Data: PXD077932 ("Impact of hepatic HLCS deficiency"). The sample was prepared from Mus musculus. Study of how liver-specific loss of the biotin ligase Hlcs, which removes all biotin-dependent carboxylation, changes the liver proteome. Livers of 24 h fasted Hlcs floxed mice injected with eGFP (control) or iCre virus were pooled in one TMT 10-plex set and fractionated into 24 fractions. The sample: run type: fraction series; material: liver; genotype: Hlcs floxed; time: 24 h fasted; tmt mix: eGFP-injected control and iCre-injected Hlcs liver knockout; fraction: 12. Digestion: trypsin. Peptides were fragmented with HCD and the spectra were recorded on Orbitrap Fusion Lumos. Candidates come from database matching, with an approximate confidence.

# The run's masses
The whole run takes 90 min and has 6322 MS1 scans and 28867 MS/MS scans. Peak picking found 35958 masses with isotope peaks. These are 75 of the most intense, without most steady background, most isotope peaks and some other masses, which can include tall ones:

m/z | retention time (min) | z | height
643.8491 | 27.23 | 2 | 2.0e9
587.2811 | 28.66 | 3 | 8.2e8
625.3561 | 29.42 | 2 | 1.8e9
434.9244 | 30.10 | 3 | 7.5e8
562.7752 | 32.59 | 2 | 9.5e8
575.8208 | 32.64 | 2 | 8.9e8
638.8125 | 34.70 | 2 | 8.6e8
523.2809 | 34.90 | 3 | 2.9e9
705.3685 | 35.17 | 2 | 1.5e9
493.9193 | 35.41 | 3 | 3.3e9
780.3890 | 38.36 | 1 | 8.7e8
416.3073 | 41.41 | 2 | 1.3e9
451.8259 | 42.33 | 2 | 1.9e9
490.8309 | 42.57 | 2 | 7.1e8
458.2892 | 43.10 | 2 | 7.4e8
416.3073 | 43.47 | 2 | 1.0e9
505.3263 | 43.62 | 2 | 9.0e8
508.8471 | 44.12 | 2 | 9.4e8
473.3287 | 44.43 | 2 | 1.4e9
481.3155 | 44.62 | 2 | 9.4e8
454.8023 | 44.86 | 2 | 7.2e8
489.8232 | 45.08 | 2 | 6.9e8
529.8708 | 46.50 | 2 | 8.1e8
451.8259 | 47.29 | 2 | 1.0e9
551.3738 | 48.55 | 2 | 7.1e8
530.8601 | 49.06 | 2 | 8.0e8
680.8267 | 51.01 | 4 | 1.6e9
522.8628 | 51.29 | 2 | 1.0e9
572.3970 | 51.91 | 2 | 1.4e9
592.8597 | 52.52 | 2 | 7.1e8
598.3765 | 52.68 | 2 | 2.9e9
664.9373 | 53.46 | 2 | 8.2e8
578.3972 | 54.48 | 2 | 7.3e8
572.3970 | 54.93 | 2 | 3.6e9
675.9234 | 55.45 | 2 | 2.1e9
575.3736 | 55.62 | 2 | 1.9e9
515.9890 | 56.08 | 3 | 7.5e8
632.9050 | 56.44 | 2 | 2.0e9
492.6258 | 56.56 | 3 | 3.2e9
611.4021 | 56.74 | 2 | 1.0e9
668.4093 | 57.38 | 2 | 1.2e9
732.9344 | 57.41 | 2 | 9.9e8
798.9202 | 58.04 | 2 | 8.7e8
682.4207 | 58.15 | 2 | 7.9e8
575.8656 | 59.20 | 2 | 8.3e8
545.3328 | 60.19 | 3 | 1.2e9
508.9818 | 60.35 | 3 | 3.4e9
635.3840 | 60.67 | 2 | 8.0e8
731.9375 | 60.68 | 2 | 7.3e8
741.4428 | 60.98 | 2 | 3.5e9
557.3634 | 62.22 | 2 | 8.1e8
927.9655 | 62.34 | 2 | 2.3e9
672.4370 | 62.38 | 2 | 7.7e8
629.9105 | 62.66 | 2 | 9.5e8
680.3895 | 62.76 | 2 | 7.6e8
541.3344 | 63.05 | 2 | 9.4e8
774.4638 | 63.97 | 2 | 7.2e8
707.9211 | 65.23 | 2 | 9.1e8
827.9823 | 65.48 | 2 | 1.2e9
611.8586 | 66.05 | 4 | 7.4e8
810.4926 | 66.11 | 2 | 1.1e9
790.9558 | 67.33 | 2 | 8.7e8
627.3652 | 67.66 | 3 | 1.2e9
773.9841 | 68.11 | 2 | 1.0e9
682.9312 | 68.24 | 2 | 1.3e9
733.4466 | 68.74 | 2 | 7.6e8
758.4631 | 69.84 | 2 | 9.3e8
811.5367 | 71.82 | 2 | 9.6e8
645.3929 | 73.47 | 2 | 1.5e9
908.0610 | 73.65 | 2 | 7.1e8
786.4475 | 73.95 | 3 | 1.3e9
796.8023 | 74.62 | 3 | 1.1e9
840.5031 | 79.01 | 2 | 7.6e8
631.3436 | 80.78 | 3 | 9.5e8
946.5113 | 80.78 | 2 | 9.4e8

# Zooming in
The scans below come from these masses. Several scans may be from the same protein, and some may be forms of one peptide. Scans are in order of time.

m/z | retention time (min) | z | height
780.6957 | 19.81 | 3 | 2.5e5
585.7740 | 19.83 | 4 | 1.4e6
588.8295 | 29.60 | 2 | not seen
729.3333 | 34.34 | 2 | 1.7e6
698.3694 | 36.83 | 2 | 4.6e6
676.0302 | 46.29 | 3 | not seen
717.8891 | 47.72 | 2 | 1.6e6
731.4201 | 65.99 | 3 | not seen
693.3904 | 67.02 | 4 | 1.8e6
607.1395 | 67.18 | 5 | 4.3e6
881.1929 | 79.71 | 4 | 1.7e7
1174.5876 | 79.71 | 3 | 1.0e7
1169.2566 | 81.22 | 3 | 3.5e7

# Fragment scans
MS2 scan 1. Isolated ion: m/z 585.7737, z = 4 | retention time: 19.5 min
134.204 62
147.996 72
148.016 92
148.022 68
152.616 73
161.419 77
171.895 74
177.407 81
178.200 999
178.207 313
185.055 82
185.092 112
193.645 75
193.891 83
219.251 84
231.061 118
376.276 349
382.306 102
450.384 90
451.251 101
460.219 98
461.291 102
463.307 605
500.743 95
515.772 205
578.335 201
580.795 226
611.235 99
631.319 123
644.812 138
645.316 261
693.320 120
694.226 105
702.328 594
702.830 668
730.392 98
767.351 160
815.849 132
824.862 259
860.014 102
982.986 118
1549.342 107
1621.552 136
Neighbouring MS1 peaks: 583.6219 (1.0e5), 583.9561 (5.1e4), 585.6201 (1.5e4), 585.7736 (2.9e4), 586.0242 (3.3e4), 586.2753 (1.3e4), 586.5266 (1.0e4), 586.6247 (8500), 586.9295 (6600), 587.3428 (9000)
Ranking: {"RK(+229.16)EEEEEEDEDDDSK(+229.16)": 0.99}
From: Chromodomain-helicase-DNA-binding protein 4 (Chd4, Q6PDQ2)
Labelled peaks:
m/z 702.830: b9 2+ isotope
m/z 463.307: y2
m/z 702.328: b9 2+
m/z 376.276: y1
m/z 515.772: b6 2+
m/z 578.335: y3
m/z 644.812: b8 2+
m/z 815.849: b11-NH3 2+
m/z 693.320: b9-H2O 2+
m/z 451.251: b5 2+
m/z 460.219: y6-H2O 2+

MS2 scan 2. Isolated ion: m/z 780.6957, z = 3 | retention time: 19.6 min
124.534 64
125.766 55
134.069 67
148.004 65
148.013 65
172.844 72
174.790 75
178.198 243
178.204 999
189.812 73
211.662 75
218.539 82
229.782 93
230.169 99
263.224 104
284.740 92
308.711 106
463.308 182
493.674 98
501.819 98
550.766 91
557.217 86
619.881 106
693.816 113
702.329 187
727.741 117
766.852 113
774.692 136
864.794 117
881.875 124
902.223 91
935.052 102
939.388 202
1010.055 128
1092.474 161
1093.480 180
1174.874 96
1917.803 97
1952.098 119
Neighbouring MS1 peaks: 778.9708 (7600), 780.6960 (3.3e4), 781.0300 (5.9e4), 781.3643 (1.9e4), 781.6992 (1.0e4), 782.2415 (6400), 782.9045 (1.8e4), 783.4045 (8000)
Ranking: {"RK(+229.16)EEEEEEDEDDDSK(+229.16)": 0.85}
From: Chromodomain-helicase-DNA-binding protein 4 (Chd4, Q6PDQ2)
Labelled peaks:
m/z 939.388: b13 2+
m/z 702.329: b9 2+
m/z 463.308: y2
m/z 774.692: p-H2O 3+
m/z 881.875: b12 2+
m/z 693.816: b9-NH3 2+
m/z 766.852: b10 2+
m/z 230.169: tag ion

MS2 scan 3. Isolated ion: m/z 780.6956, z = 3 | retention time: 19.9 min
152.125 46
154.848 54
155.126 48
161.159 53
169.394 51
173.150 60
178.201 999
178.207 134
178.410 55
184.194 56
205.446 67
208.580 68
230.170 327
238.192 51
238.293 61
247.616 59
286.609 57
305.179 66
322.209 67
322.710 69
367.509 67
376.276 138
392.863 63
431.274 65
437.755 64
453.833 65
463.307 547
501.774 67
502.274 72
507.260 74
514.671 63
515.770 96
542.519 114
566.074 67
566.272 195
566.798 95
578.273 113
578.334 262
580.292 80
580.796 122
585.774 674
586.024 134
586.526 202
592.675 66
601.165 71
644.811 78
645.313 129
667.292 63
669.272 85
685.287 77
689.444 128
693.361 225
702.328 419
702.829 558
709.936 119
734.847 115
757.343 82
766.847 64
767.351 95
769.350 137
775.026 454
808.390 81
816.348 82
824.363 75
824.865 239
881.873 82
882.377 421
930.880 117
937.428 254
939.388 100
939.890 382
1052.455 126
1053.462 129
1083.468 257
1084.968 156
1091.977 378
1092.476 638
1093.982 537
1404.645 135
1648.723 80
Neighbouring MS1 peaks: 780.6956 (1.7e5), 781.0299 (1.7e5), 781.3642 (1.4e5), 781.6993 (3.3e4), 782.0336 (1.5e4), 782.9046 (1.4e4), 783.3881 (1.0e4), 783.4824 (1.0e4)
The same precursor as scan 2 and at about the same time. Shared peaks include scan 2's b9 2+, b10 2+, b12 2+, b13 2+ and y2.
Ranking: {"RK(+229.16)EEEEEEDEDDDSK(+229.16)": 0.99}
From: Chromodomain-helicase-DNA-binding protein 4 (Chd4, Q6PDQ2)
Labelled peaks:
m/z 702.829: b9 2+ isotope
m/z 463.307: y2
m/z 702.328: b9 2+
m/z 230.170: tag ion
m/z 578.334: y3
m/z 937.428: y6
m/z 693.361: y4
m/z 376.276: y1
m/z 1053.462: y7 isotope
m/z 1052.455: y7
m/z 930.880: b13-NH3 2+
m/z 939.388: b13 2+
m/z 515.770: b6 2+
m/z 767.351: b10 2+ isotope
m/z 881.873: b12 2+
m/z 808.390: y5
m/z 580.292: b7 2+
m/z 644.811: b8 2+
m/z 824.363: b11 2+
m/z 507.260: b6-NH3 2+
m/z 322.209: b3 2+
m/z 766.847: b10 2+

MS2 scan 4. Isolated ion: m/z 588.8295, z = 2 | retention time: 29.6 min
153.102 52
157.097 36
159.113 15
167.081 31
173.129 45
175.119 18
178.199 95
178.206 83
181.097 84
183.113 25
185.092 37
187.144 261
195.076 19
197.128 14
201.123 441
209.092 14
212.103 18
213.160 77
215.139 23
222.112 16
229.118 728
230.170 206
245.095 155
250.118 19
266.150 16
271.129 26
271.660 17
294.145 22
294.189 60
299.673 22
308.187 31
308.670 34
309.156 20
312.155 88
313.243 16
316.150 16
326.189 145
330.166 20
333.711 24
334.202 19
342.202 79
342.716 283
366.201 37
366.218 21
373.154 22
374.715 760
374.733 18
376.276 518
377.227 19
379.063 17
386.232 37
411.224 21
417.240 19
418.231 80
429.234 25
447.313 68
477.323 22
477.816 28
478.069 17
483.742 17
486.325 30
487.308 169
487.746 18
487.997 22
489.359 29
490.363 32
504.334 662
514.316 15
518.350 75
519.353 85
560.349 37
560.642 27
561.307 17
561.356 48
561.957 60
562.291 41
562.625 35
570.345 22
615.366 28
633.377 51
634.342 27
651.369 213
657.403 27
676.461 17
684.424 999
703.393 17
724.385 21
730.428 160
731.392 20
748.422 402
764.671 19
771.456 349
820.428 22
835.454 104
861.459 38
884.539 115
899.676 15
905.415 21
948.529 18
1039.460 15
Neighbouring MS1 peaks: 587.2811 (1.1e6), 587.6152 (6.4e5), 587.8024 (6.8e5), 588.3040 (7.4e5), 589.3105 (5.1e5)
Ranking: {"VELSPM(+15.99)QK(+229.16)": 0.99}
From: Chromodomain-helicase-DNA-binding protein 4 (Chd4, Q6PDQ2)
Labelled peaks:
m/z 684.424: y4-CH4SO
m/z 374.715: y4 2+
m/z 229.118: b2
m/z 504.334: y2
m/z 376.276: y1
m/z 201.123: a2
m/z 748.422: y4
m/z 771.456: y5-CH4SO
m/z 342.716: y4-CH4SO 2+
m/z 651.369: y3
m/z 230.170: tag ion
m/z 487.308: y2-NH3
m/z 245.095: internal-PM(+15.99)
m/z 884.539: y6-CH4SO
m/z 835.454: y5
m/z 312.155: internal-ELS-H2O
m/z 418.231: y5 2+
m/z 342.202: b3
m/z 366.201: y4-NH3 2+
m/z 386.232: y5-CH4SO 2+
m/z 185.092: internal-SP
m/z 157.097: internal-SP-CO
m/z 167.081: internal-SP-H2O
m/z 486.325: y2-H2O
m/z 634.342: y3-NH3
m/z 429.234: b4
m/z 373.154: internal-PM(+15.99)Q
m/z 411.224: b4-H2O
m/z 330.166: internal-ELS
m/z 731.392: y4-NH3

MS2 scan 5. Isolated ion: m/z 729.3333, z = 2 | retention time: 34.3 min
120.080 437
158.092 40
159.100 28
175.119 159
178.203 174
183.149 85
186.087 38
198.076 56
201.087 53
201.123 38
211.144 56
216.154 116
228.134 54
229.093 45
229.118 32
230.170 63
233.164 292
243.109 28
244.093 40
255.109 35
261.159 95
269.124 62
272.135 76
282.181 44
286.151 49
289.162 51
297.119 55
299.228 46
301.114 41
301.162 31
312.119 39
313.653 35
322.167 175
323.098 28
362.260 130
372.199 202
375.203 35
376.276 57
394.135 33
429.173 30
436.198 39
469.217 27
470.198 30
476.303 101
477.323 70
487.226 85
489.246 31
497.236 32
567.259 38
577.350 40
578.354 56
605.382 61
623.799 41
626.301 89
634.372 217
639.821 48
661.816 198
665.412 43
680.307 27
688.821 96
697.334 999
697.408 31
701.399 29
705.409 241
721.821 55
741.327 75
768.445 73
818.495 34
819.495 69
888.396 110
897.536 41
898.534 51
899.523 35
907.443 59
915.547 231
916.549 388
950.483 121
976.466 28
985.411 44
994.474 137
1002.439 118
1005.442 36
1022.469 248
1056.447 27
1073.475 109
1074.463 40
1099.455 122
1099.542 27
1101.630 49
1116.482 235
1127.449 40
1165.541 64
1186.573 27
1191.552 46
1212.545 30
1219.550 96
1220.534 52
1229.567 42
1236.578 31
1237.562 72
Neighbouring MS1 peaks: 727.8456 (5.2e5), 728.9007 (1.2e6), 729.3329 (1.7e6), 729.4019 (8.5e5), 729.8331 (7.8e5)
Ranking: {"FLNNFDRDM(+15.99)NR": 0.70}
From: 1,4-alpha-glucan-branching enzyme (Gbe1, Q9D6Y9), if the peptide is right
Labelled peaks:
m/z 697.334: p-CH4SO 2+
m/z 120.080: immonium F
m/z 233.164: a2
m/z 1022.469: b8
m/z 372.199: y3-CH4SO
m/z 175.119: y1
m/z 994.474: a8
m/z 1219.550: b10-CH4SO
m/z 261.159: b2
m/z 487.226: y4-CH4SO
m/z 272.135: y2-NH3
m/z 907.443: b7
m/z 289.162: y2
m/z 158.092: y1-NH3
m/z 436.198: y3
m/z 1005.442: b8-NH3
m/z 375.203: b3
m/z 489.246: b4

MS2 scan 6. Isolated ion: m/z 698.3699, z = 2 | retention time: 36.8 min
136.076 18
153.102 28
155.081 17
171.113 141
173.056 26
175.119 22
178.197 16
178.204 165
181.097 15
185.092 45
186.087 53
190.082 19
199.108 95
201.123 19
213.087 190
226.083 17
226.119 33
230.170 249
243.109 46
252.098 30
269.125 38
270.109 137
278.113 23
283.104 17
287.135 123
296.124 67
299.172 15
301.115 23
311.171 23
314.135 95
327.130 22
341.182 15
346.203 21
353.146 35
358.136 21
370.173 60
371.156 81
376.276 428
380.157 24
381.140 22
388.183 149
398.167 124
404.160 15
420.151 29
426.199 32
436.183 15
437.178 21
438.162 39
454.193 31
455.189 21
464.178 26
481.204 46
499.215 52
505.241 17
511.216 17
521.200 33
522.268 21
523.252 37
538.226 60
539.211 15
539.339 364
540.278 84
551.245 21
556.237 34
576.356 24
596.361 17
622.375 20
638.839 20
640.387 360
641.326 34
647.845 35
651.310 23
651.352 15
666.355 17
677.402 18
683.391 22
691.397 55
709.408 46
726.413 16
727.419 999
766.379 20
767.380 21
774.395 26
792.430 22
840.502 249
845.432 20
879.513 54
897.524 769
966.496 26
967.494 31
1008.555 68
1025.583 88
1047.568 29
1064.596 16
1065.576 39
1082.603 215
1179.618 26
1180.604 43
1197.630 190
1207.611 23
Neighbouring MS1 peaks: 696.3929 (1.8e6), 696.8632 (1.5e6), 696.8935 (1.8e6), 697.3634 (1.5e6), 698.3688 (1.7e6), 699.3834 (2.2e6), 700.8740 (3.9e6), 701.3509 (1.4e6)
Ranking: {"TPDGQGLSTYK(+229.16)": 0.99}
From: Proteasome adapter and scaffold protein ECM29 (Ecpas, Q6PDI5)
Labelled peaks:
m/z 727.419: y4
m/z 897.524: y6
m/z 376.276: y1
m/z 539.339: y2
m/z 640.387: y3
m/z 840.502: y5
m/z 230.170: tag ion
m/z 1082.603: y8
m/z 213.087: internal-PD
m/z 1197.630: y9
m/z 171.113: a2
m/z 270.109: internal-PDG
m/z 398.167: internal-PDGQ
m/z 199.108: b2
m/z 314.135: b3
m/z 1025.583: y7
m/z 371.156: b4
m/z 1008.555: y7-NH3
m/z 296.124: b3-H2O
m/z 538.226: b6-H2O
m/z 879.513: y6-H2O
m/z 186.087: internal-GQ
m/z 499.215: b5
m/z 709.408: y4-H2O
m/z 481.204: b5-H2O
m/z 243.109: internal-GQG
m/z 185.092: internal-PD-CO
m/z 1180.604: y9-NH3
m/z 1065.576: y8-NH3
m/z 353.146: b4-H2O
m/z 647.845: y10 2+
m/z 556.237: b6
m/z 173.056: internal-DG
m/z 1179.618: y9-H2O
m/z 301.115: internal-DGQ
m/z 651.310: b7-H2O
m/z 455.189: internal-PDGQG
m/z 358.136: internal-DGQG
m/z 622.375: y3-H2O
m/z 638.839: y10-H2O 2+
m/z 201.123: internal-LS
m/z 136.076: immonium Y
m/z 1064.596: y8-H2O
m/z 181.097: b2-H2O
m/z 299.172: internal-QGL
m/z 539.211: b6-NH3

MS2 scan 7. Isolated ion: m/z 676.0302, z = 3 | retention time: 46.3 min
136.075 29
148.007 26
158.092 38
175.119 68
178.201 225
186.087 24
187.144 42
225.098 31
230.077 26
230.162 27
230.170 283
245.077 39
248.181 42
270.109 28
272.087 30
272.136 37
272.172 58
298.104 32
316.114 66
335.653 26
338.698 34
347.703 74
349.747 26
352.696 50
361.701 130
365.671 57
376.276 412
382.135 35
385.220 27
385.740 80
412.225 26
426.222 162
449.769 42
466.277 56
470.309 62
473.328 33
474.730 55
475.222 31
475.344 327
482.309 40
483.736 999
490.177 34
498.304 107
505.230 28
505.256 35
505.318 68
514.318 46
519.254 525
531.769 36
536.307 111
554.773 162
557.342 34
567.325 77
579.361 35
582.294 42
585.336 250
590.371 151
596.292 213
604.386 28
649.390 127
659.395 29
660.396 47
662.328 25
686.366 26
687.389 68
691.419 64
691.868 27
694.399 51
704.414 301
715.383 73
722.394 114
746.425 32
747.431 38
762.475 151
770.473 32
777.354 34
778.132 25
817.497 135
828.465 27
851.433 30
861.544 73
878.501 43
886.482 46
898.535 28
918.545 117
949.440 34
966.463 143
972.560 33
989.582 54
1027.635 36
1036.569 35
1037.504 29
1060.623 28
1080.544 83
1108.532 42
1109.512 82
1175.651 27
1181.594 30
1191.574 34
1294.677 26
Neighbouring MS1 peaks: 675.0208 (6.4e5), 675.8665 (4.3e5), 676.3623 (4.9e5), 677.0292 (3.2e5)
Ranking: {"RDLLSHEDAATLNDVK(+229.16)": 0.99}
From: Calcium uniporter protein, mitochondrial (Mcu, Q3UMR5)
Labelled peaks:
m/z 483.736: b8 2+
m/z 519.254: b9 2+
m/z 376.276: y1
m/z 475.344: y2
m/z 704.414: y4
m/z 230.170: tag ion
m/z 585.336: b5
m/z 596.292: b11-H2O 2+
m/z 426.222: b7 2+
m/z 554.773: b10 2+
m/z 590.371: y3
m/z 966.463: b8
m/z 817.497: y5
m/z 361.701: b6 2+
m/z 918.545: y6
m/z 722.394: b6
m/z 498.304: b4
m/z 1080.544: a10
m/z 567.325: b5-H2O
m/z 687.389: y4-NH3
m/z 316.114: internal-EDA
m/z 470.309: a4
m/z 474.730: b8-H2O 2+
m/z 989.582: y7
m/z 694.399: a6
m/z 352.696: b6-H2O 2+
m/z 1108.532: b10
m/z 245.077: internal-ED
m/z 272.136: b2
m/z 382.135: internal-HED
m/z 1191.574: b11-H2O
m/z 557.342: a5
m/z 949.440: b8-NH3
m/z 972.560: y7-NH3
m/z 298.104: internal-EDA-H2O
m/z 225.098: internal-SH
m/z 475.222: b8-NH3 2+
m/z 851.433: b7
m/z 1037.504: b9
m/z 1060.623: y8
m/z 385.220: b3
m/z 1175.651: y9
m/z 230.077: internal-ND

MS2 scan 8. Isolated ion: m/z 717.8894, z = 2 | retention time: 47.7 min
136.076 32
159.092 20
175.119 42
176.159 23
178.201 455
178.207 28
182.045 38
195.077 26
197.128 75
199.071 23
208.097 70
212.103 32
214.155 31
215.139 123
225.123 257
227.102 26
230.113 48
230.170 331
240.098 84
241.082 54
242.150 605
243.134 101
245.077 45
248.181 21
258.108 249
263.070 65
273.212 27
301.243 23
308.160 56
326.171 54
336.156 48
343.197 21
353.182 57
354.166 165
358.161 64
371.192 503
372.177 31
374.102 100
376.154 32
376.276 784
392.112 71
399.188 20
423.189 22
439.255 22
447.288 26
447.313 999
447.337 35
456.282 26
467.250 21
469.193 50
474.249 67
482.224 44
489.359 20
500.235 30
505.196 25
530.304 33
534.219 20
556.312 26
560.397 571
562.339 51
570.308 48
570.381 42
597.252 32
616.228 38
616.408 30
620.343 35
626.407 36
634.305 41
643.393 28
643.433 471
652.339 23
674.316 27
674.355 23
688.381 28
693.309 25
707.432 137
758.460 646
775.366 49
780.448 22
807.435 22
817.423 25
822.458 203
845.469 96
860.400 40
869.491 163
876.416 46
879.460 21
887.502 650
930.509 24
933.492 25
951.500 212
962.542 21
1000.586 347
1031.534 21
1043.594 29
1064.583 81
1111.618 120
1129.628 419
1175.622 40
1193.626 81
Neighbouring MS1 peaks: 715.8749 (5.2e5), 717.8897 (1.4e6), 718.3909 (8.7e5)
Ranking: {"QLEELLSDMK(+229.16)": 0.98}
From: Chromodomain-helicase-DNA-binding protein 4 (Chd4, Q6PDQ2) (or a close relative)
Labelled peaks:
m/z 376.276: y1
m/z 242.150: b2
m/z 371.192: b3
m/z 230.170: tag ion
m/z 225.123: b2-NH3
m/z 822.458: y5
m/z 354.166: b3-NH3
m/z 1064.583: y7
m/z 1193.626: y8
m/z 353.182: b3-H2O
m/z 482.224: b4-H2O
m/z 1175.622: y8-H2O
m/z 214.155: a2
m/z 372.177: internal-LEE
m/z 500.235: b4
m/z 343.197: a3

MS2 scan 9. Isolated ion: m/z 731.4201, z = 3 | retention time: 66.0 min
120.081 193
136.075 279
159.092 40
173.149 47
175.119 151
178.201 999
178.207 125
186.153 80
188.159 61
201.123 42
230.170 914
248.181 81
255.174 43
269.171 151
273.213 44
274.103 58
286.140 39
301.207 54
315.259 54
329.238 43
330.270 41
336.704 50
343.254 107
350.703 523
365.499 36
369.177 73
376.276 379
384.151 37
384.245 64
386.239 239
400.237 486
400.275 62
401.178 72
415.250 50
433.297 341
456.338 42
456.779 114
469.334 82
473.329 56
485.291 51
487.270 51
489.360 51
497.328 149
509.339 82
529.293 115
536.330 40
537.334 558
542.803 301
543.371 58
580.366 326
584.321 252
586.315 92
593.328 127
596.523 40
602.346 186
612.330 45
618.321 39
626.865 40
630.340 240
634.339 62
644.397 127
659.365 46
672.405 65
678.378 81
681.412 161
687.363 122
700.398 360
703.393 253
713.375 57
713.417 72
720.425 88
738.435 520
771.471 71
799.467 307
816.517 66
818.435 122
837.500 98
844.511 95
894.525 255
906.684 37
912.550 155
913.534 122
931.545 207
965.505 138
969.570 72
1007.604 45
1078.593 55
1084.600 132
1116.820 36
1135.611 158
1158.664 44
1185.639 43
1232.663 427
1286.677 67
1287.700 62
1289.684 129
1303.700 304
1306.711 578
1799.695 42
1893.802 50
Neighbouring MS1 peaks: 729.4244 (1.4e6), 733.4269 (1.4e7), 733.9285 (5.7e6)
Ranking: {"(+229.16)-IGHYVLGDTLGVGTFGK(+229.16)": 0.99}
From: 5'-AMP-activated protein kinase catalytic subunit alpha-2 (Prkaa2, Q8BRK8)
Labelled peaks:
m/z 230.170: tag ion
m/z 537.334: b3
m/z 350.703: b4 2+
m/z 738.435: y5
m/z 400.237: b5 2+
m/z 376.276: y1
m/z 700.398: b4
m/z 433.297: y2
m/z 580.366: y3
m/z 799.467: b5
m/z 542.803: b8 2+
m/z 136.075: immonium Y
m/z 894.525: y7
m/z 584.321: b9-H2O 2+
m/z 120.081: immonium F
m/z 681.412: y4
m/z 912.550: b6
m/z 269.171: b3 2+
m/z 1084.600: b8
m/z 593.328: b9 2+
m/z 456.779: b6 2+
m/z 343.254: b1
m/z 837.500: y6
m/z 720.425: y5-H2O
m/z 509.339: a3
m/z 678.378: b11 2+
m/z 969.570: b7
m/z 771.471: a5
m/z 672.405: a4
m/z 400.275: b2
m/z 274.103: internal-GDT
m/z 315.259: a1
m/z 485.291: b7 2+
m/z 1007.604: y8
m/z 1185.639: b9
m/z 286.140: internal-LGD

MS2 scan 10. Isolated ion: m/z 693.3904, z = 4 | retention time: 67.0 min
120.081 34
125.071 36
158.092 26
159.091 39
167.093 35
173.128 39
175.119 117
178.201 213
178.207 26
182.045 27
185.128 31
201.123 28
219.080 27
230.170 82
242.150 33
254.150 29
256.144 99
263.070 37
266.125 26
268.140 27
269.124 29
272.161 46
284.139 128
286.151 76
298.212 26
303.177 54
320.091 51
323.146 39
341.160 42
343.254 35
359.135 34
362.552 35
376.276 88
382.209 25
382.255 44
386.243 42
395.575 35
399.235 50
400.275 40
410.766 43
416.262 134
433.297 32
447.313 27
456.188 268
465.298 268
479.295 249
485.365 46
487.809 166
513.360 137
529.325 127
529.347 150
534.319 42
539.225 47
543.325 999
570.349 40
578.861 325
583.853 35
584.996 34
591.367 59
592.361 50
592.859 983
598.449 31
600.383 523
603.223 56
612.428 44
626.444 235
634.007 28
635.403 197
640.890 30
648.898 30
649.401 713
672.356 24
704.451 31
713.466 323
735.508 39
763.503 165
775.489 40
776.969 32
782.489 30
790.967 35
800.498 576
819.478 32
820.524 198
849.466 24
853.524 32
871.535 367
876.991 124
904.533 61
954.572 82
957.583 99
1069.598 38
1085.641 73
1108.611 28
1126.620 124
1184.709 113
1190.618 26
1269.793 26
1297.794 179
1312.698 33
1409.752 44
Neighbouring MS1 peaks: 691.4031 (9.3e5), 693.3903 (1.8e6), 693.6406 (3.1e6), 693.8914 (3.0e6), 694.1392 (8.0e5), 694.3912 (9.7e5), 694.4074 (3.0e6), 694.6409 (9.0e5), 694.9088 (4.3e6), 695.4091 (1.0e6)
Ranking: {"(+229.16)-IGLIHGHQVIPWGDM(+15.99)ASLALLQR": 0.99}
From: Vacuolar protein sorting-associated protein 29 (Vps29, Q9QZ88)
Labelled peaks:
m/z 543.325: b8 2+
m/z 592.859: b9 2+
m/z 649.401: b10 2+
m/z 800.498: y7
m/z 600.383: y5
m/z 871.535: y8
m/z 713.466: y6
m/z 456.188: internal-PWGD
m/z 479.295: b7 2+
m/z 626.444: b4
m/z 820.524: b6
m/z 1297.794: b10
m/z 763.503: b5
m/z 529.347: y4
m/z 513.360: b3
m/z 416.262: y3
m/z 284.139: internal-PW
m/z 1126.620: y11-CH4SO
m/z 876.991: b14 2+
m/z 175.119: y1
m/z 1184.709: b9
m/z 957.583: b7
m/z 256.144: internal-PW-CO
m/z 230.170: tag ion
m/z 954.572: y9-CH4SO
m/z 286.151: y2-NH3
m/z 1085.641: b8
m/z 603.223: internal-PWGDM(+15.99)
m/z 303.177: y2
m/z 320.091: internal-GDM(+15.99)
m/z 399.235: y3-NH3
m/z 485.365: a3
m/z 272.161: internal-ASL
m/z 1409.752: y13-CH4SO
m/z 382.255: b5 2+
m/z 410.766: b6 2+
m/z 534.319: b8-H2O 2+
m/z 341.160: internal-PWG
m/z 400.275: b2
m/z 323.146: internal-GHQ
m/z 159.091: immonium W
m/z 173.128: internal-SL-CO
m/z 735.508: a5
m/z 1069.598: y10-CH4SO
m/z 263.070: internal-DM(+15.99)
m/z 583.853: b9-H2O 2+
m/z 790.967: b12 2+
m/z 343.254: b1
m/z 395.575: b9 3+
m/z 362.552: b8 3+
m/z 584.996: b14 3+
m/z 359.135: internal-WGD
m/z 242.150: internal-LQ
m/z 1312.698: y12-CH4SO
m/z 819.478: b13 2+
m/z 853.524: y8-H2O
m/z 598.449: a4
m/z 185.128: internal-LA
m/z 782.489: y7-H2O
m/z 640.890: b10-NH3 2+
m/z 254.150: internal-ASL-H2O
m/z 201.123: internal-SL
m/z 634.007: b15 3+
m/z 219.080: internal-M(+15.99)A
m/z 266.125: internal-HQ
m/z 158.092: y1-NH3
m/z 298.212: internal-LAL
m/z 1190.618: y11
m/z 1269.793: a10

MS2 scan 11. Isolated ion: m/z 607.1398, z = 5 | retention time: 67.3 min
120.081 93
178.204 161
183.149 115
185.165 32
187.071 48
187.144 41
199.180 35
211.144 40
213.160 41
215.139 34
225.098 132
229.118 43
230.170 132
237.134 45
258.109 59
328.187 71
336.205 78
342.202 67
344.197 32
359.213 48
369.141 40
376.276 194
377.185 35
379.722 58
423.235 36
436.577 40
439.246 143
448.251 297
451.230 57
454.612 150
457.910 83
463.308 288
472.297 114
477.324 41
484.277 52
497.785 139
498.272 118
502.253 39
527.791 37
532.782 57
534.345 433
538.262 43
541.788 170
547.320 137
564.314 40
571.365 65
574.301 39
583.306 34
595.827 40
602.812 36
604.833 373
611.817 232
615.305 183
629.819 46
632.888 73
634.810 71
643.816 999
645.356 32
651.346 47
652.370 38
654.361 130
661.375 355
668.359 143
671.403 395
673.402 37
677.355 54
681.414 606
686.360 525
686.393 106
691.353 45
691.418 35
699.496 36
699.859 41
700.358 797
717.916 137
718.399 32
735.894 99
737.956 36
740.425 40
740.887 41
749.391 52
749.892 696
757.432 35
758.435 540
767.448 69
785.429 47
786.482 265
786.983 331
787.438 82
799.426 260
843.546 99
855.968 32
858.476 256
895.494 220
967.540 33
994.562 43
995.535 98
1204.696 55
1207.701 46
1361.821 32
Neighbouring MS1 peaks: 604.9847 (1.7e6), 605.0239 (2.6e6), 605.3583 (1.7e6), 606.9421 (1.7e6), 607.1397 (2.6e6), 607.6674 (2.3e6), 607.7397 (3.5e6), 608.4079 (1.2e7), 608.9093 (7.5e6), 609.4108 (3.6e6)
Ranking: {"(+229.16)-ELVDTAHSM(+15.99)GIVVLLDVVHSHASK(+229.16)": 0.99}
From: 1,4-alpha-glucan-branching enzyme (Gbe1, Q9D6Y9)
Labelled peaks:
m/z 643.816: b10 2+
m/z 700.358: b11 2+
m/z 749.892: b12 2+
m/z 758.435: y5
m/z 534.345: y3
m/z 671.403: y4
m/z 604.833: y9 2+
m/z 661.375: y10 2+
m/z 448.251: y6 2+
m/z 463.308: y2
m/z 799.426: b13 2+
m/z 858.476: b6
m/z 895.494: y6
m/z 376.276: y1
m/z 615.305: b9 2+
m/z 541.788: b8 2+
m/z 439.246: y6-H2O 2+
m/z 497.785: y7 2+
m/z 547.320: y8 2+
m/z 717.916: y11 2+
m/z 225.098: internal-HS
m/z 230.170: tag ion
m/z 498.272: b7 2+
m/z 472.297: b2
m/z 686.393: b4
m/z 995.535: b7
m/z 787.438: b5
m/z 336.205: y4 2+
m/z 634.810: b10-H2O 2+
m/z 328.187: internal-LVD
m/z 767.448: y12 2+
m/z 342.202: internal-LLD
m/z 571.365: b3
m/z 379.722: y5 2+
m/z 451.230: internal-DVVH
m/z 532.782: b8-H2O 2+
m/z 359.213: b1
m/z 691.353: b11-H2O 2+
m/z 237.134: internal-VH
m/z 994.562: y7
m/z 229.118: internal-LD
m/z 213.160: internal-LV
m/z 740.887: b12-H2O 2+
m/z 740.425: y5-H2O
m/z 595.827: y9-H2O 2+
m/z 652.370: y10-H2O 2+
m/z 423.235: internal-VVHS
m/z 967.540: a7
m/z 855.968: b14 2+
m/z 185.165: internal-LV-CO

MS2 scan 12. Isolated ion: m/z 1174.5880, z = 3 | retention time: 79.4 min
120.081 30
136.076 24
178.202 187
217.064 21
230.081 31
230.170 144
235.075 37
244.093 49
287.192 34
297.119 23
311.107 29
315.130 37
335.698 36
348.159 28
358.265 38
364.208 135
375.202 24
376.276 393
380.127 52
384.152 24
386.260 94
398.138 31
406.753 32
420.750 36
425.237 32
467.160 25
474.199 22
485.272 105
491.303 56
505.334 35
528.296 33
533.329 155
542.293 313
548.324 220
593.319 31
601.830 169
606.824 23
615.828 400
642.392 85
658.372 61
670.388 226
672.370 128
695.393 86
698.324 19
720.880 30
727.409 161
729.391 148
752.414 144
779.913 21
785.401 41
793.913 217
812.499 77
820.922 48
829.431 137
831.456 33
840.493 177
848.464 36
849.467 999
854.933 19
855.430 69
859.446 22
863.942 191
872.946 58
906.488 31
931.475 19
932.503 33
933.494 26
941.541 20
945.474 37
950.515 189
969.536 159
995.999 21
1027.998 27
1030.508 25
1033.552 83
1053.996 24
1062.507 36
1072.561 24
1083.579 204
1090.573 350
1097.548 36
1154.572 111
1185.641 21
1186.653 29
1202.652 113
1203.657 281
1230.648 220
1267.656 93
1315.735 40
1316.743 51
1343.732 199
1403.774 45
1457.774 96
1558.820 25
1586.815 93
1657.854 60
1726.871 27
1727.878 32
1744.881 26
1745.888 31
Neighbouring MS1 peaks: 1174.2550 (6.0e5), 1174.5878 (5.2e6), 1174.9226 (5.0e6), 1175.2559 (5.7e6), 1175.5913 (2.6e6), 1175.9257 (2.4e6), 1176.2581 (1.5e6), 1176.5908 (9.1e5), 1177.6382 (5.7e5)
Ranking: {"(+229.16)-GVFHGIENFINEASYM(+15.99)SILGM(+15.99)TPGFGDK(+229.16)": 0.99}
From: Glutamate dehydrogenase 1, mitochondrial (Glud1, P26443)
Labelled peaks:
m/z 849.467: y6
m/z 615.828: b9 2+
m/z 376.276: y1
m/z 1090.573: y9-CH4SO
m/z 542.293: b8 2+
m/z 1203.657: y10-CH4SO
m/z 670.388: b4
m/z 1230.648: b9
m/z 548.324: y3
m/z 793.913: b12 2+
m/z 1083.579: b8
m/z 1343.732: b10
m/z 863.942: b14-H2O 2+
m/z 950.515: y7
m/z 840.493: b6
m/z 727.409: b5
m/z 969.536: b7
m/z 533.329: b3
m/z 729.391: b11 2+
m/z 752.414: y5
m/z 230.170: tag ion
m/z 829.431: b13 2+
m/z 364.208: b5 2+
m/z 672.370: b10 2+
m/z 1202.652: a9
m/z 1154.572: y9
m/z 485.272: b7 2+
m/z 1457.774: b11
m/z 386.260: b2
m/z 1586.815: b12
m/z 1267.656: y10
m/z 695.393: y4
m/z 642.392: a4
m/z 1033.552: y8-CH4SO
m/z 812.499: a6
m/z 1657.854: b13
m/z 872.946: b14 2+
m/z 491.303: y2
m/z 380.127: internal-SYM(+15.99)-H2O
m/z 1316.743: y11-CH4SO
m/z 244.093: internal-EN
m/z 820.922: b13-NH3 2+
m/z 1403.774: y12-CH4SO
m/z 785.401: b12-NH3 2+
m/z 1315.735: a10
m/z 358.265: a2
m/z 945.474: b15-H2O 2+
m/z 315.130: internal-NEA
m/z 235.075: internal-M(+15.99)S
m/z 1062.507: b17-H2O 2+
m/z 420.750: b6 2+
m/z 335.698: b4 2+
m/z 1097.548: y8
m/z 505.334: a3
m/z 287.192: b1
m/z 831.456: y6-H2O
m/z 932.503: y7-H2O
m/z 1727.878: b14-H2O isotope
m/z 425.237: y6 2+
m/z 1745.888: b14 isotope
m/z 398.138: internal-SYM(+15.99)
m/z 120.081: immonium F
m/z 720.880: b11-NH3 2+
m/z 311.107: internal-YM(+15.99)
m/z 348.159: internal-M(+15.99)SI
m/z 1726.871: b14-H2O
m/z 1027.998: b16 2+
m/z 1744.881: b14
m/z 933.494: y7-NH3
m/z 1558.820: a12
m/z 375.202: internal-NFI
m/z 136.076: immonium Y
m/z 606.824: b9-H2O 2+
m/z 297.119: internal-NEA-H2O
m/z 474.199: internal-PGFGD
m/z 217.064: internal-M(+15.99)S-H2O
m/z 941.541: a7

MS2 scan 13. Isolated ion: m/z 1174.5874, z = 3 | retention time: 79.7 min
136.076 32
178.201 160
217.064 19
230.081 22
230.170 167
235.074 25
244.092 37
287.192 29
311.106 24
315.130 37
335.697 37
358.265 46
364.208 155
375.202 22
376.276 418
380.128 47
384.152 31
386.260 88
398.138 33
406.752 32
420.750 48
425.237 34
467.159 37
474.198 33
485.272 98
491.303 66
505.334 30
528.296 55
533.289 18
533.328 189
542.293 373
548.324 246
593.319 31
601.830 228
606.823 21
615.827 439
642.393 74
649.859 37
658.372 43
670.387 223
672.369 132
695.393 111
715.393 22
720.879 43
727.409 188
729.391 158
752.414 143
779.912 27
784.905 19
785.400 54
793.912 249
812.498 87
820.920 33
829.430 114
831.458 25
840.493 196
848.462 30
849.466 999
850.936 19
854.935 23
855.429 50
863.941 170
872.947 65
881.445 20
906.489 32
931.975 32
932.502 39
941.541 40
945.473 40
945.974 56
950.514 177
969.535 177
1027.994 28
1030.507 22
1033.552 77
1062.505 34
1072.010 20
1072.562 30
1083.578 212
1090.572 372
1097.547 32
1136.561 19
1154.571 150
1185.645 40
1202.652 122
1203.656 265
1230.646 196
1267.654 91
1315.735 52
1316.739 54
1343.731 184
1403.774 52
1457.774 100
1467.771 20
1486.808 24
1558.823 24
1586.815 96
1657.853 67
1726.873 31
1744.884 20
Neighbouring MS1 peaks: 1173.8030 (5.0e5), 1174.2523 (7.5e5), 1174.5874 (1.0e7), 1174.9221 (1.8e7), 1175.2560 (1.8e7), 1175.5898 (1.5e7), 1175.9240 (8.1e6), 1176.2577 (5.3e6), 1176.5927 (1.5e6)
Same precursor as scan 12 and at about the same time. Recurring here: that scan's y4, y5, y6, y6 2+, y7, y8, y9 and y10.
Ranking: {"(+229.16)-GVFHGIENFINEASYM(+15.99)SILGM(+15.99)TPGFGDK(+229.16)": 0.99}
From: Glutamate dehydrogenase 1, mitochondrial (Glud1, P26443)
Labelled peaks:
m/z 849.466: y6
m/z 615.827: b9 2+
m/z 376.276: y1
m/z 542.293: b8 2+
m/z 1090.572: y9-CH4SO
m/z 1203.656: y10-CH4SO
m/z 793.912: b12 2+
m/z 548.324: y3
m/z 670.387: b4
m/z 1083.578: b8
m/z 1230.646: b9
m/z 840.493: b6
m/z 533.328: b3
m/z 727.409: b5
m/z 1343.731: b10
m/z 950.514: y7
m/z 969.535: b7
m/z 863.941: b14-H2O 2+
m/z 230.170: tag ion
m/z 729.391: b11 2+
m/z 364.208: b5 2+
m/z 1154.571: y9
m/z 752.414: y5
m/z 672.369: b10 2+
m/z 1202.652: a9
m/z 829.430: b13 2+
m/z 695.393: y4
m/z 1457.774: b11
m/z 485.272: b7 2+
m/z 1586.815: b12
m/z 1267.654: y10
m/z 386.260: b2
m/z 812.498: a6
m/z 1033.552: y8-CH4SO
m/z 642.393: a4
m/z 1657.853: b13
m/z 491.303: y2
m/z 872.947: b14 2+
m/z 945.974: b15-H2O 2+ isotope
m/z 1316.739: y11-CH4SO
m/z 785.400: b12-NH3 2+
m/z 1315.735: a10
m/z 1403.774: y12-CH4SO
m/z 420.750: b6 2+
m/z 380.128: internal-SYM(+15.99)-H2O
m/z 358.265: a2
m/z 720.879: b11-NH3 2+
m/z 945.473: b15-H2O 2+
m/z 941.541: a7
m/z 932.502: y7-H2O
m/z 244.092: internal-EN
m/z 335.697: b4 2+
m/z 315.130: internal-NEA
m/z 1062.505: b17-H2O 2+
m/z 425.237: y6 2+
m/z 474.198: internal-PGFGD
m/z 398.138: internal-SYM(+15.99)
m/z 820.920: b13-NH3 2+
m/z 136.076: immonium Y
m/z 1097.547: y8
m/z 1726.873: b14-H2O
m/z 505.334: a3
m/z 287.192: b1
m/z 1027.994: b16 2+
m/z 831.458: y6-H2O
m/z 235.074: internal-M(+15.99)S
m/z 1558.823: a12
m/z 311.106: internal-YM(+15.99)
m/z 375.202: internal-NFI
m/z 606.823: b9-H2O 2+
m/z 1467.771: y12
m/z 1744.884: b14
m/z 1136.561: y9-H2O
m/z 784.905: b12-H2O 2+
m/z 217.064: internal-M(+15.99)S-H2O
m/z 533.289: b8-H2O 2+

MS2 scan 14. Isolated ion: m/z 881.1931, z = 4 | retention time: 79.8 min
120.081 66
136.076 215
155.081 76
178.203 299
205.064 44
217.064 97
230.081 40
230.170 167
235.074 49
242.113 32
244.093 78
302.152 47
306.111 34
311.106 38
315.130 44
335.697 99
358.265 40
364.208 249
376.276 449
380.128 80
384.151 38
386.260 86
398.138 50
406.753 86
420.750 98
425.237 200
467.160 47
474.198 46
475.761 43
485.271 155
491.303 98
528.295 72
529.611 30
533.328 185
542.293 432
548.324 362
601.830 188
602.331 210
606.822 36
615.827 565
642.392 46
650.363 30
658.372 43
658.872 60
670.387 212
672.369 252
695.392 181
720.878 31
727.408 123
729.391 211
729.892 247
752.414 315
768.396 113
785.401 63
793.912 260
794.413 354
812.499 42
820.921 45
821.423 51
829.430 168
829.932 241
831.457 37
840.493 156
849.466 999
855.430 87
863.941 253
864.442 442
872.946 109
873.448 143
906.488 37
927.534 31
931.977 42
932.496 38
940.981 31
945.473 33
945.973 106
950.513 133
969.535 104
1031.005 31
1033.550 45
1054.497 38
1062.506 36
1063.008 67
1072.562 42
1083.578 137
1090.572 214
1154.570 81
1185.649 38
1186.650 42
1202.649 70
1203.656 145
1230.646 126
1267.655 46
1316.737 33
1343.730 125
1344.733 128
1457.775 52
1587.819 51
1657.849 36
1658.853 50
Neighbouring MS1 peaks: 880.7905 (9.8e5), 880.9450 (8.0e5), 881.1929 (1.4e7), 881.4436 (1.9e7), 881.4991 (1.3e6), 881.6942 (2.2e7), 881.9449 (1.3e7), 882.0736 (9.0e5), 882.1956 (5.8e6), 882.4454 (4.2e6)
Same neutral mass as scan 12, in a different charge state and at about the same time. Recurring here: that scan's y3, y4, y5, y6, y6 2+, y7, y9 and y10.
Ranking: {"(+229.16)-GVFHGIENFINEASYM(+15.99)SILGM(+15.99)TPGFGDK(+229.16)": 0.99}
From: Glutamate dehydrogenase 1, mitochondrial (Glud1, P26443)
Labelled peaks:
m/z 849.466: y6
m/z 615.827: b9 2+
m/z 376.276: y1
m/z 864.442: b14-H2O 2+ isotope
m/z 542.293: b8 2+
m/z 548.324: y3
m/z 794.413: b12 2+ isotope
m/z 752.414: y5
m/z 793.912: b12 2+
m/z 863.941: b14-H2O 2+
m/z 672.369: b10 2+
m/z 364.208: b5 2+
m/z 729.892: b11 2+ isotope
m/z 829.932: b13 2+ isotope
m/z 136.076: immonium Y
m/z 1090.572: y9-CH4SO
m/z 670.387: b4
m/z 729.391: b11 2+
m/z 425.237: y6 2+
m/z 533.328: b3
m/z 695.392: y4
m/z 829.430: b13 2+
m/z 230.170: tag ion
m/z 840.493: b6
m/z 485.271: b7 2+
m/z 1203.656: y10-CH4SO
m/z 873.448: b14 2+ isotope
m/z 1083.578: b8
m/z 950.513: y7
m/z 1344.733: b10 isotope
m/z 1230.646: b9
m/z 1343.730: b10
m/z 727.408: b5
m/z 872.946: b14 2+
m/z 945.973: b15-NH3 2+
m/z 969.535: b7
m/z 335.697: b4 2+
m/z 420.750: b6 2+
m/z 491.303: y2
m/z 217.064: internal-M(+15.99)S-H2O
m/z 386.260: b2
m/z 1154.570: y9
m/z 380.128: internal-SYM(+15.99)-H2O
m/z 244.093: internal-EN
m/z 155.081: internal-PG
m/z 1202.649: a9
m/z 1063.008: b17-H2O 2+ isotope
m/z 120.081: immonium F
m/z 785.401: b12-NH3 2+
m/z 1457.775: b11
m/z 821.423: b13-NH3 2+ isotope
m/z 398.138: internal-SYM(+15.99)
m/z 1658.853: b13 isotope
m/z 235.074: internal-M(+15.99)S
m/z 302.152: internal-PGF
m/z 642.392: a4
m/z 1267.655: y10
m/z 474.198: internal-PGFGD
m/z 1033.550: y8-CH4SO
m/z 820.921: b13-NH3 2+
m/z 205.064: internal-GM(+15.99)
m/z 315.130: internal-NEA
m/z 475.761: y7 2+
m/z 812.499: a6
m/z 358.265: a2
m/z 311.106: internal-YM(+15.99)
m/z 932.496: y7-H2O
m/z 831.457: y6-H2O
m/z 606.822: b9-H2O 2+
m/z 1657.849: b13
m/z 1062.506: b17-H2O 2+
m/z 306.111: internal-GM(+15.99)T
m/z 945.473: b15-H2O 2+
m/z 1316.737: y11-CH4SO
m/z 720.878: b11-NH3 2+

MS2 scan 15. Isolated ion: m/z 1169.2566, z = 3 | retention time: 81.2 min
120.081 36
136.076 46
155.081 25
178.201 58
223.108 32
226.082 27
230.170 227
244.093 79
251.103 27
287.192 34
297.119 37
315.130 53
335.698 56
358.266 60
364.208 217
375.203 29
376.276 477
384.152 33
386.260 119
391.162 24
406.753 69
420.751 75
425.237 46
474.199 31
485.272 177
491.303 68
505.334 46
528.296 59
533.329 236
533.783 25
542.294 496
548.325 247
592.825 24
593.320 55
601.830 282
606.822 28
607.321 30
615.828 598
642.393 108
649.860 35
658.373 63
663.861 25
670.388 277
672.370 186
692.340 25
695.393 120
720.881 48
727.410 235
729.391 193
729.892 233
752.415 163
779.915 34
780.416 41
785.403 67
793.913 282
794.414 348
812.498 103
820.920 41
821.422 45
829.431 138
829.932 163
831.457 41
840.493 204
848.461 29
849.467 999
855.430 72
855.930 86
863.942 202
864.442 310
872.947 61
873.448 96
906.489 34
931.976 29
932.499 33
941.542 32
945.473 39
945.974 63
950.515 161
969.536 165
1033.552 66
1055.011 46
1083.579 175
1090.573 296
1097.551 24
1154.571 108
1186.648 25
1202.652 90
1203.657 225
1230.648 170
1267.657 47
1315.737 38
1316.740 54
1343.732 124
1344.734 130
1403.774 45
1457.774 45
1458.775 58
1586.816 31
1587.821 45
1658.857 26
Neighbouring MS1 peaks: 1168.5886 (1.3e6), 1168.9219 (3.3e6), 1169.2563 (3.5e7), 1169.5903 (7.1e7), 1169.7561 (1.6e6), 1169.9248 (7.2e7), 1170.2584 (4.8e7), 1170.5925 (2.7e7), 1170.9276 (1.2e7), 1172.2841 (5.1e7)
Against scan 13, this peptide measures about 15.99 Da lighter. The peaks in common include that scan's y4, y5, y6, y6 2+, y7, y8, y9 and y10.
Ranking: {"(+229.16)-GVFHGIENFINEASYMSILGM(+15.99)TPGFGDK(+229.16)": 0.99}
From: Glutamate dehydrogenase 1, mitochondrial (Glud1, P26443)
Labelled peaks:
m/z 849.467: y6
m/z 615.828: b9 2+
m/z 542.294: b8 2+
m/z 376.276: y1
m/z 794.414: b12 2+ isotope
m/z 864.442: b14-H2O 2+ isotope
m/z 1090.573: y9-CH4SO
m/z 793.913: b12 2+
m/z 670.388: b4
m/z 548.325: y3
m/z 533.329: b3
m/z 727.410: b5
m/z 729.892: b11 2+ isotope
m/z 230.170: tag ion
m/z 1203.657: y10-CH4SO
m/z 364.208: b5 2+
m/z 840.493: b6
m/z 863.942: b14-H2O 2+
m/z 729.391: b11 2+
m/z 672.370: b10 2+
m/z 485.272: b7 2+
m/z 1083.579: b8
m/z 1230.648: b9
m/z 969.536: b7
m/z 752.415: y5
m/z 829.932: b13 2+ isotope
m/z 950.515: y7
m/z 829.431: b13 2+
m/z 1344.734: b10 isotope
m/z 1343.732: b10
m/z 695.393: y4
m/z 386.260: b2
m/z 1154.571: y9
m/z 642.393: a4
m/z 812.498: a6
m/z 873.448: b14 2+ isotope
m/z 1202.652: a9
m/z 244.093: internal-EN
m/z 420.751: b6 2+
m/z 491.303: y2
m/z 785.403: b12-NH3 2+
m/z 1033.552: y8-CH4SO
m/z 945.974: b15-NH3 2+
m/z 872.947: b14 2+
m/z 358.266: a2
m/z 1458.775: b11 isotope
m/z 335.698: b4 2+
m/z 1316.740: y11-CH4SO
m/z 315.130: internal-NEA
m/z 720.881: b11-NH3 2+
m/z 1267.657: y10
m/z 136.076: immonium Y
m/z 1055.011: b17-NH3 2+
m/z 425.237: y6 2+
m/z 505.334: a3
m/z 1457.774: b11
m/z 821.422: b13-NH3 2+ isotope
m/z 1403.774: y12-CH4SO
m/z 1587.821: b12 isotope
m/z 831.457: y6-H2O
m/z 820.920: b13-NH3 2+
m/z 945.473: b15-H2O 2+
m/z 1315.737: a10
m/z 297.119: internal-NEA-H2O
m/z 120.081: immonium F
m/z 287.192: b1
m/z 932.499: y7-H2O
m/z 941.542: a7
m/z 223.108: internal-SY-CO
m/z 1586.816: b12
m/z 474.199: internal-PGFGD
m/z 607.321: b9-H2O 2+ isotope
m/z 375.203: internal-NFI
m/z 606.822: b9-H2O 2+
m/z 251.103: internal-SY
m/z 226.082: internal-EN-H2O
m/z 533.783: b8-NH3 2+
m/z 155.081: internal-PG
m/z 663.861: b10-NH3 2+
m/z 1097.551: y8
m/z 391.162: internal-ENF

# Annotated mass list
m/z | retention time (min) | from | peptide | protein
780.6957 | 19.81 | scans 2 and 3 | RK(+229.16)EEEEEEDEDDDSK(+229.16) | Chd4
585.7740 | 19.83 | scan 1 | RK(+229.16)EEEEEEDEDDDSK(+229.16) | Chd4
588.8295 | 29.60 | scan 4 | VELSPM(+15.99)QK(+229.16) | Chd4
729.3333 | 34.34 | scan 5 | FLNNFDRDM(+15.99)NR (uncertain) | Gbe1, if the peptide is right
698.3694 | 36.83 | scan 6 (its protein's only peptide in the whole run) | TPDGQGLSTYK(+229.16) | Ecpas (rests on one peptide)
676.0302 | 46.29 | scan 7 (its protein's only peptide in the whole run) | RDLLSHEDAATLNDVK(+229.16) | Mcu (rests on one peptide)
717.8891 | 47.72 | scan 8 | QLEELLSDMK(+229.16) | Chd4 (or a close relative)
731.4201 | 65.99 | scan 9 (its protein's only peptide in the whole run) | (+229.16)-IGHYVLGDTLGVGTFGK(+229.16) | Prkaa2 (rests on one peptide)
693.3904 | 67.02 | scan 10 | (+229.16)-IGLIHGHQVIPWGDM(+15.99)ASLALLQR | Vps29
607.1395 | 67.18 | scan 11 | (+229.16)-ELVDTAHSM(+15.99)GIVVLLDVVHSHASK(+229.16) | Gbe1
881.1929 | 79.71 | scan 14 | (+229.16)-GVFHGIENFINEASYM(+15.99)SILGM(+15.99)TPGFGDK(+229.16) | Glud1
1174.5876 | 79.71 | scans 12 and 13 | (+229.16)-GVFHGIENFINEASYM(+15.99)SILGM(+15.99)TPGFGDK(+229.16) | Glud1
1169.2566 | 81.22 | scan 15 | (+229.16)-GVFHGIENFINEASYMSILGM(+15.99)TPGFGDK(+229.16) | Glud1

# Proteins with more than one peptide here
- Scans 1, 2, 3, 4 and 8: 3 peptides of Chromodomain-helicase-DNA-binding protein 4 (Chd4, Q6PDQ2). These scans cover residues 125-139, 969-976 and 1859-1868 of its 1915 residues. 1 of the peptides could also come from a close relative.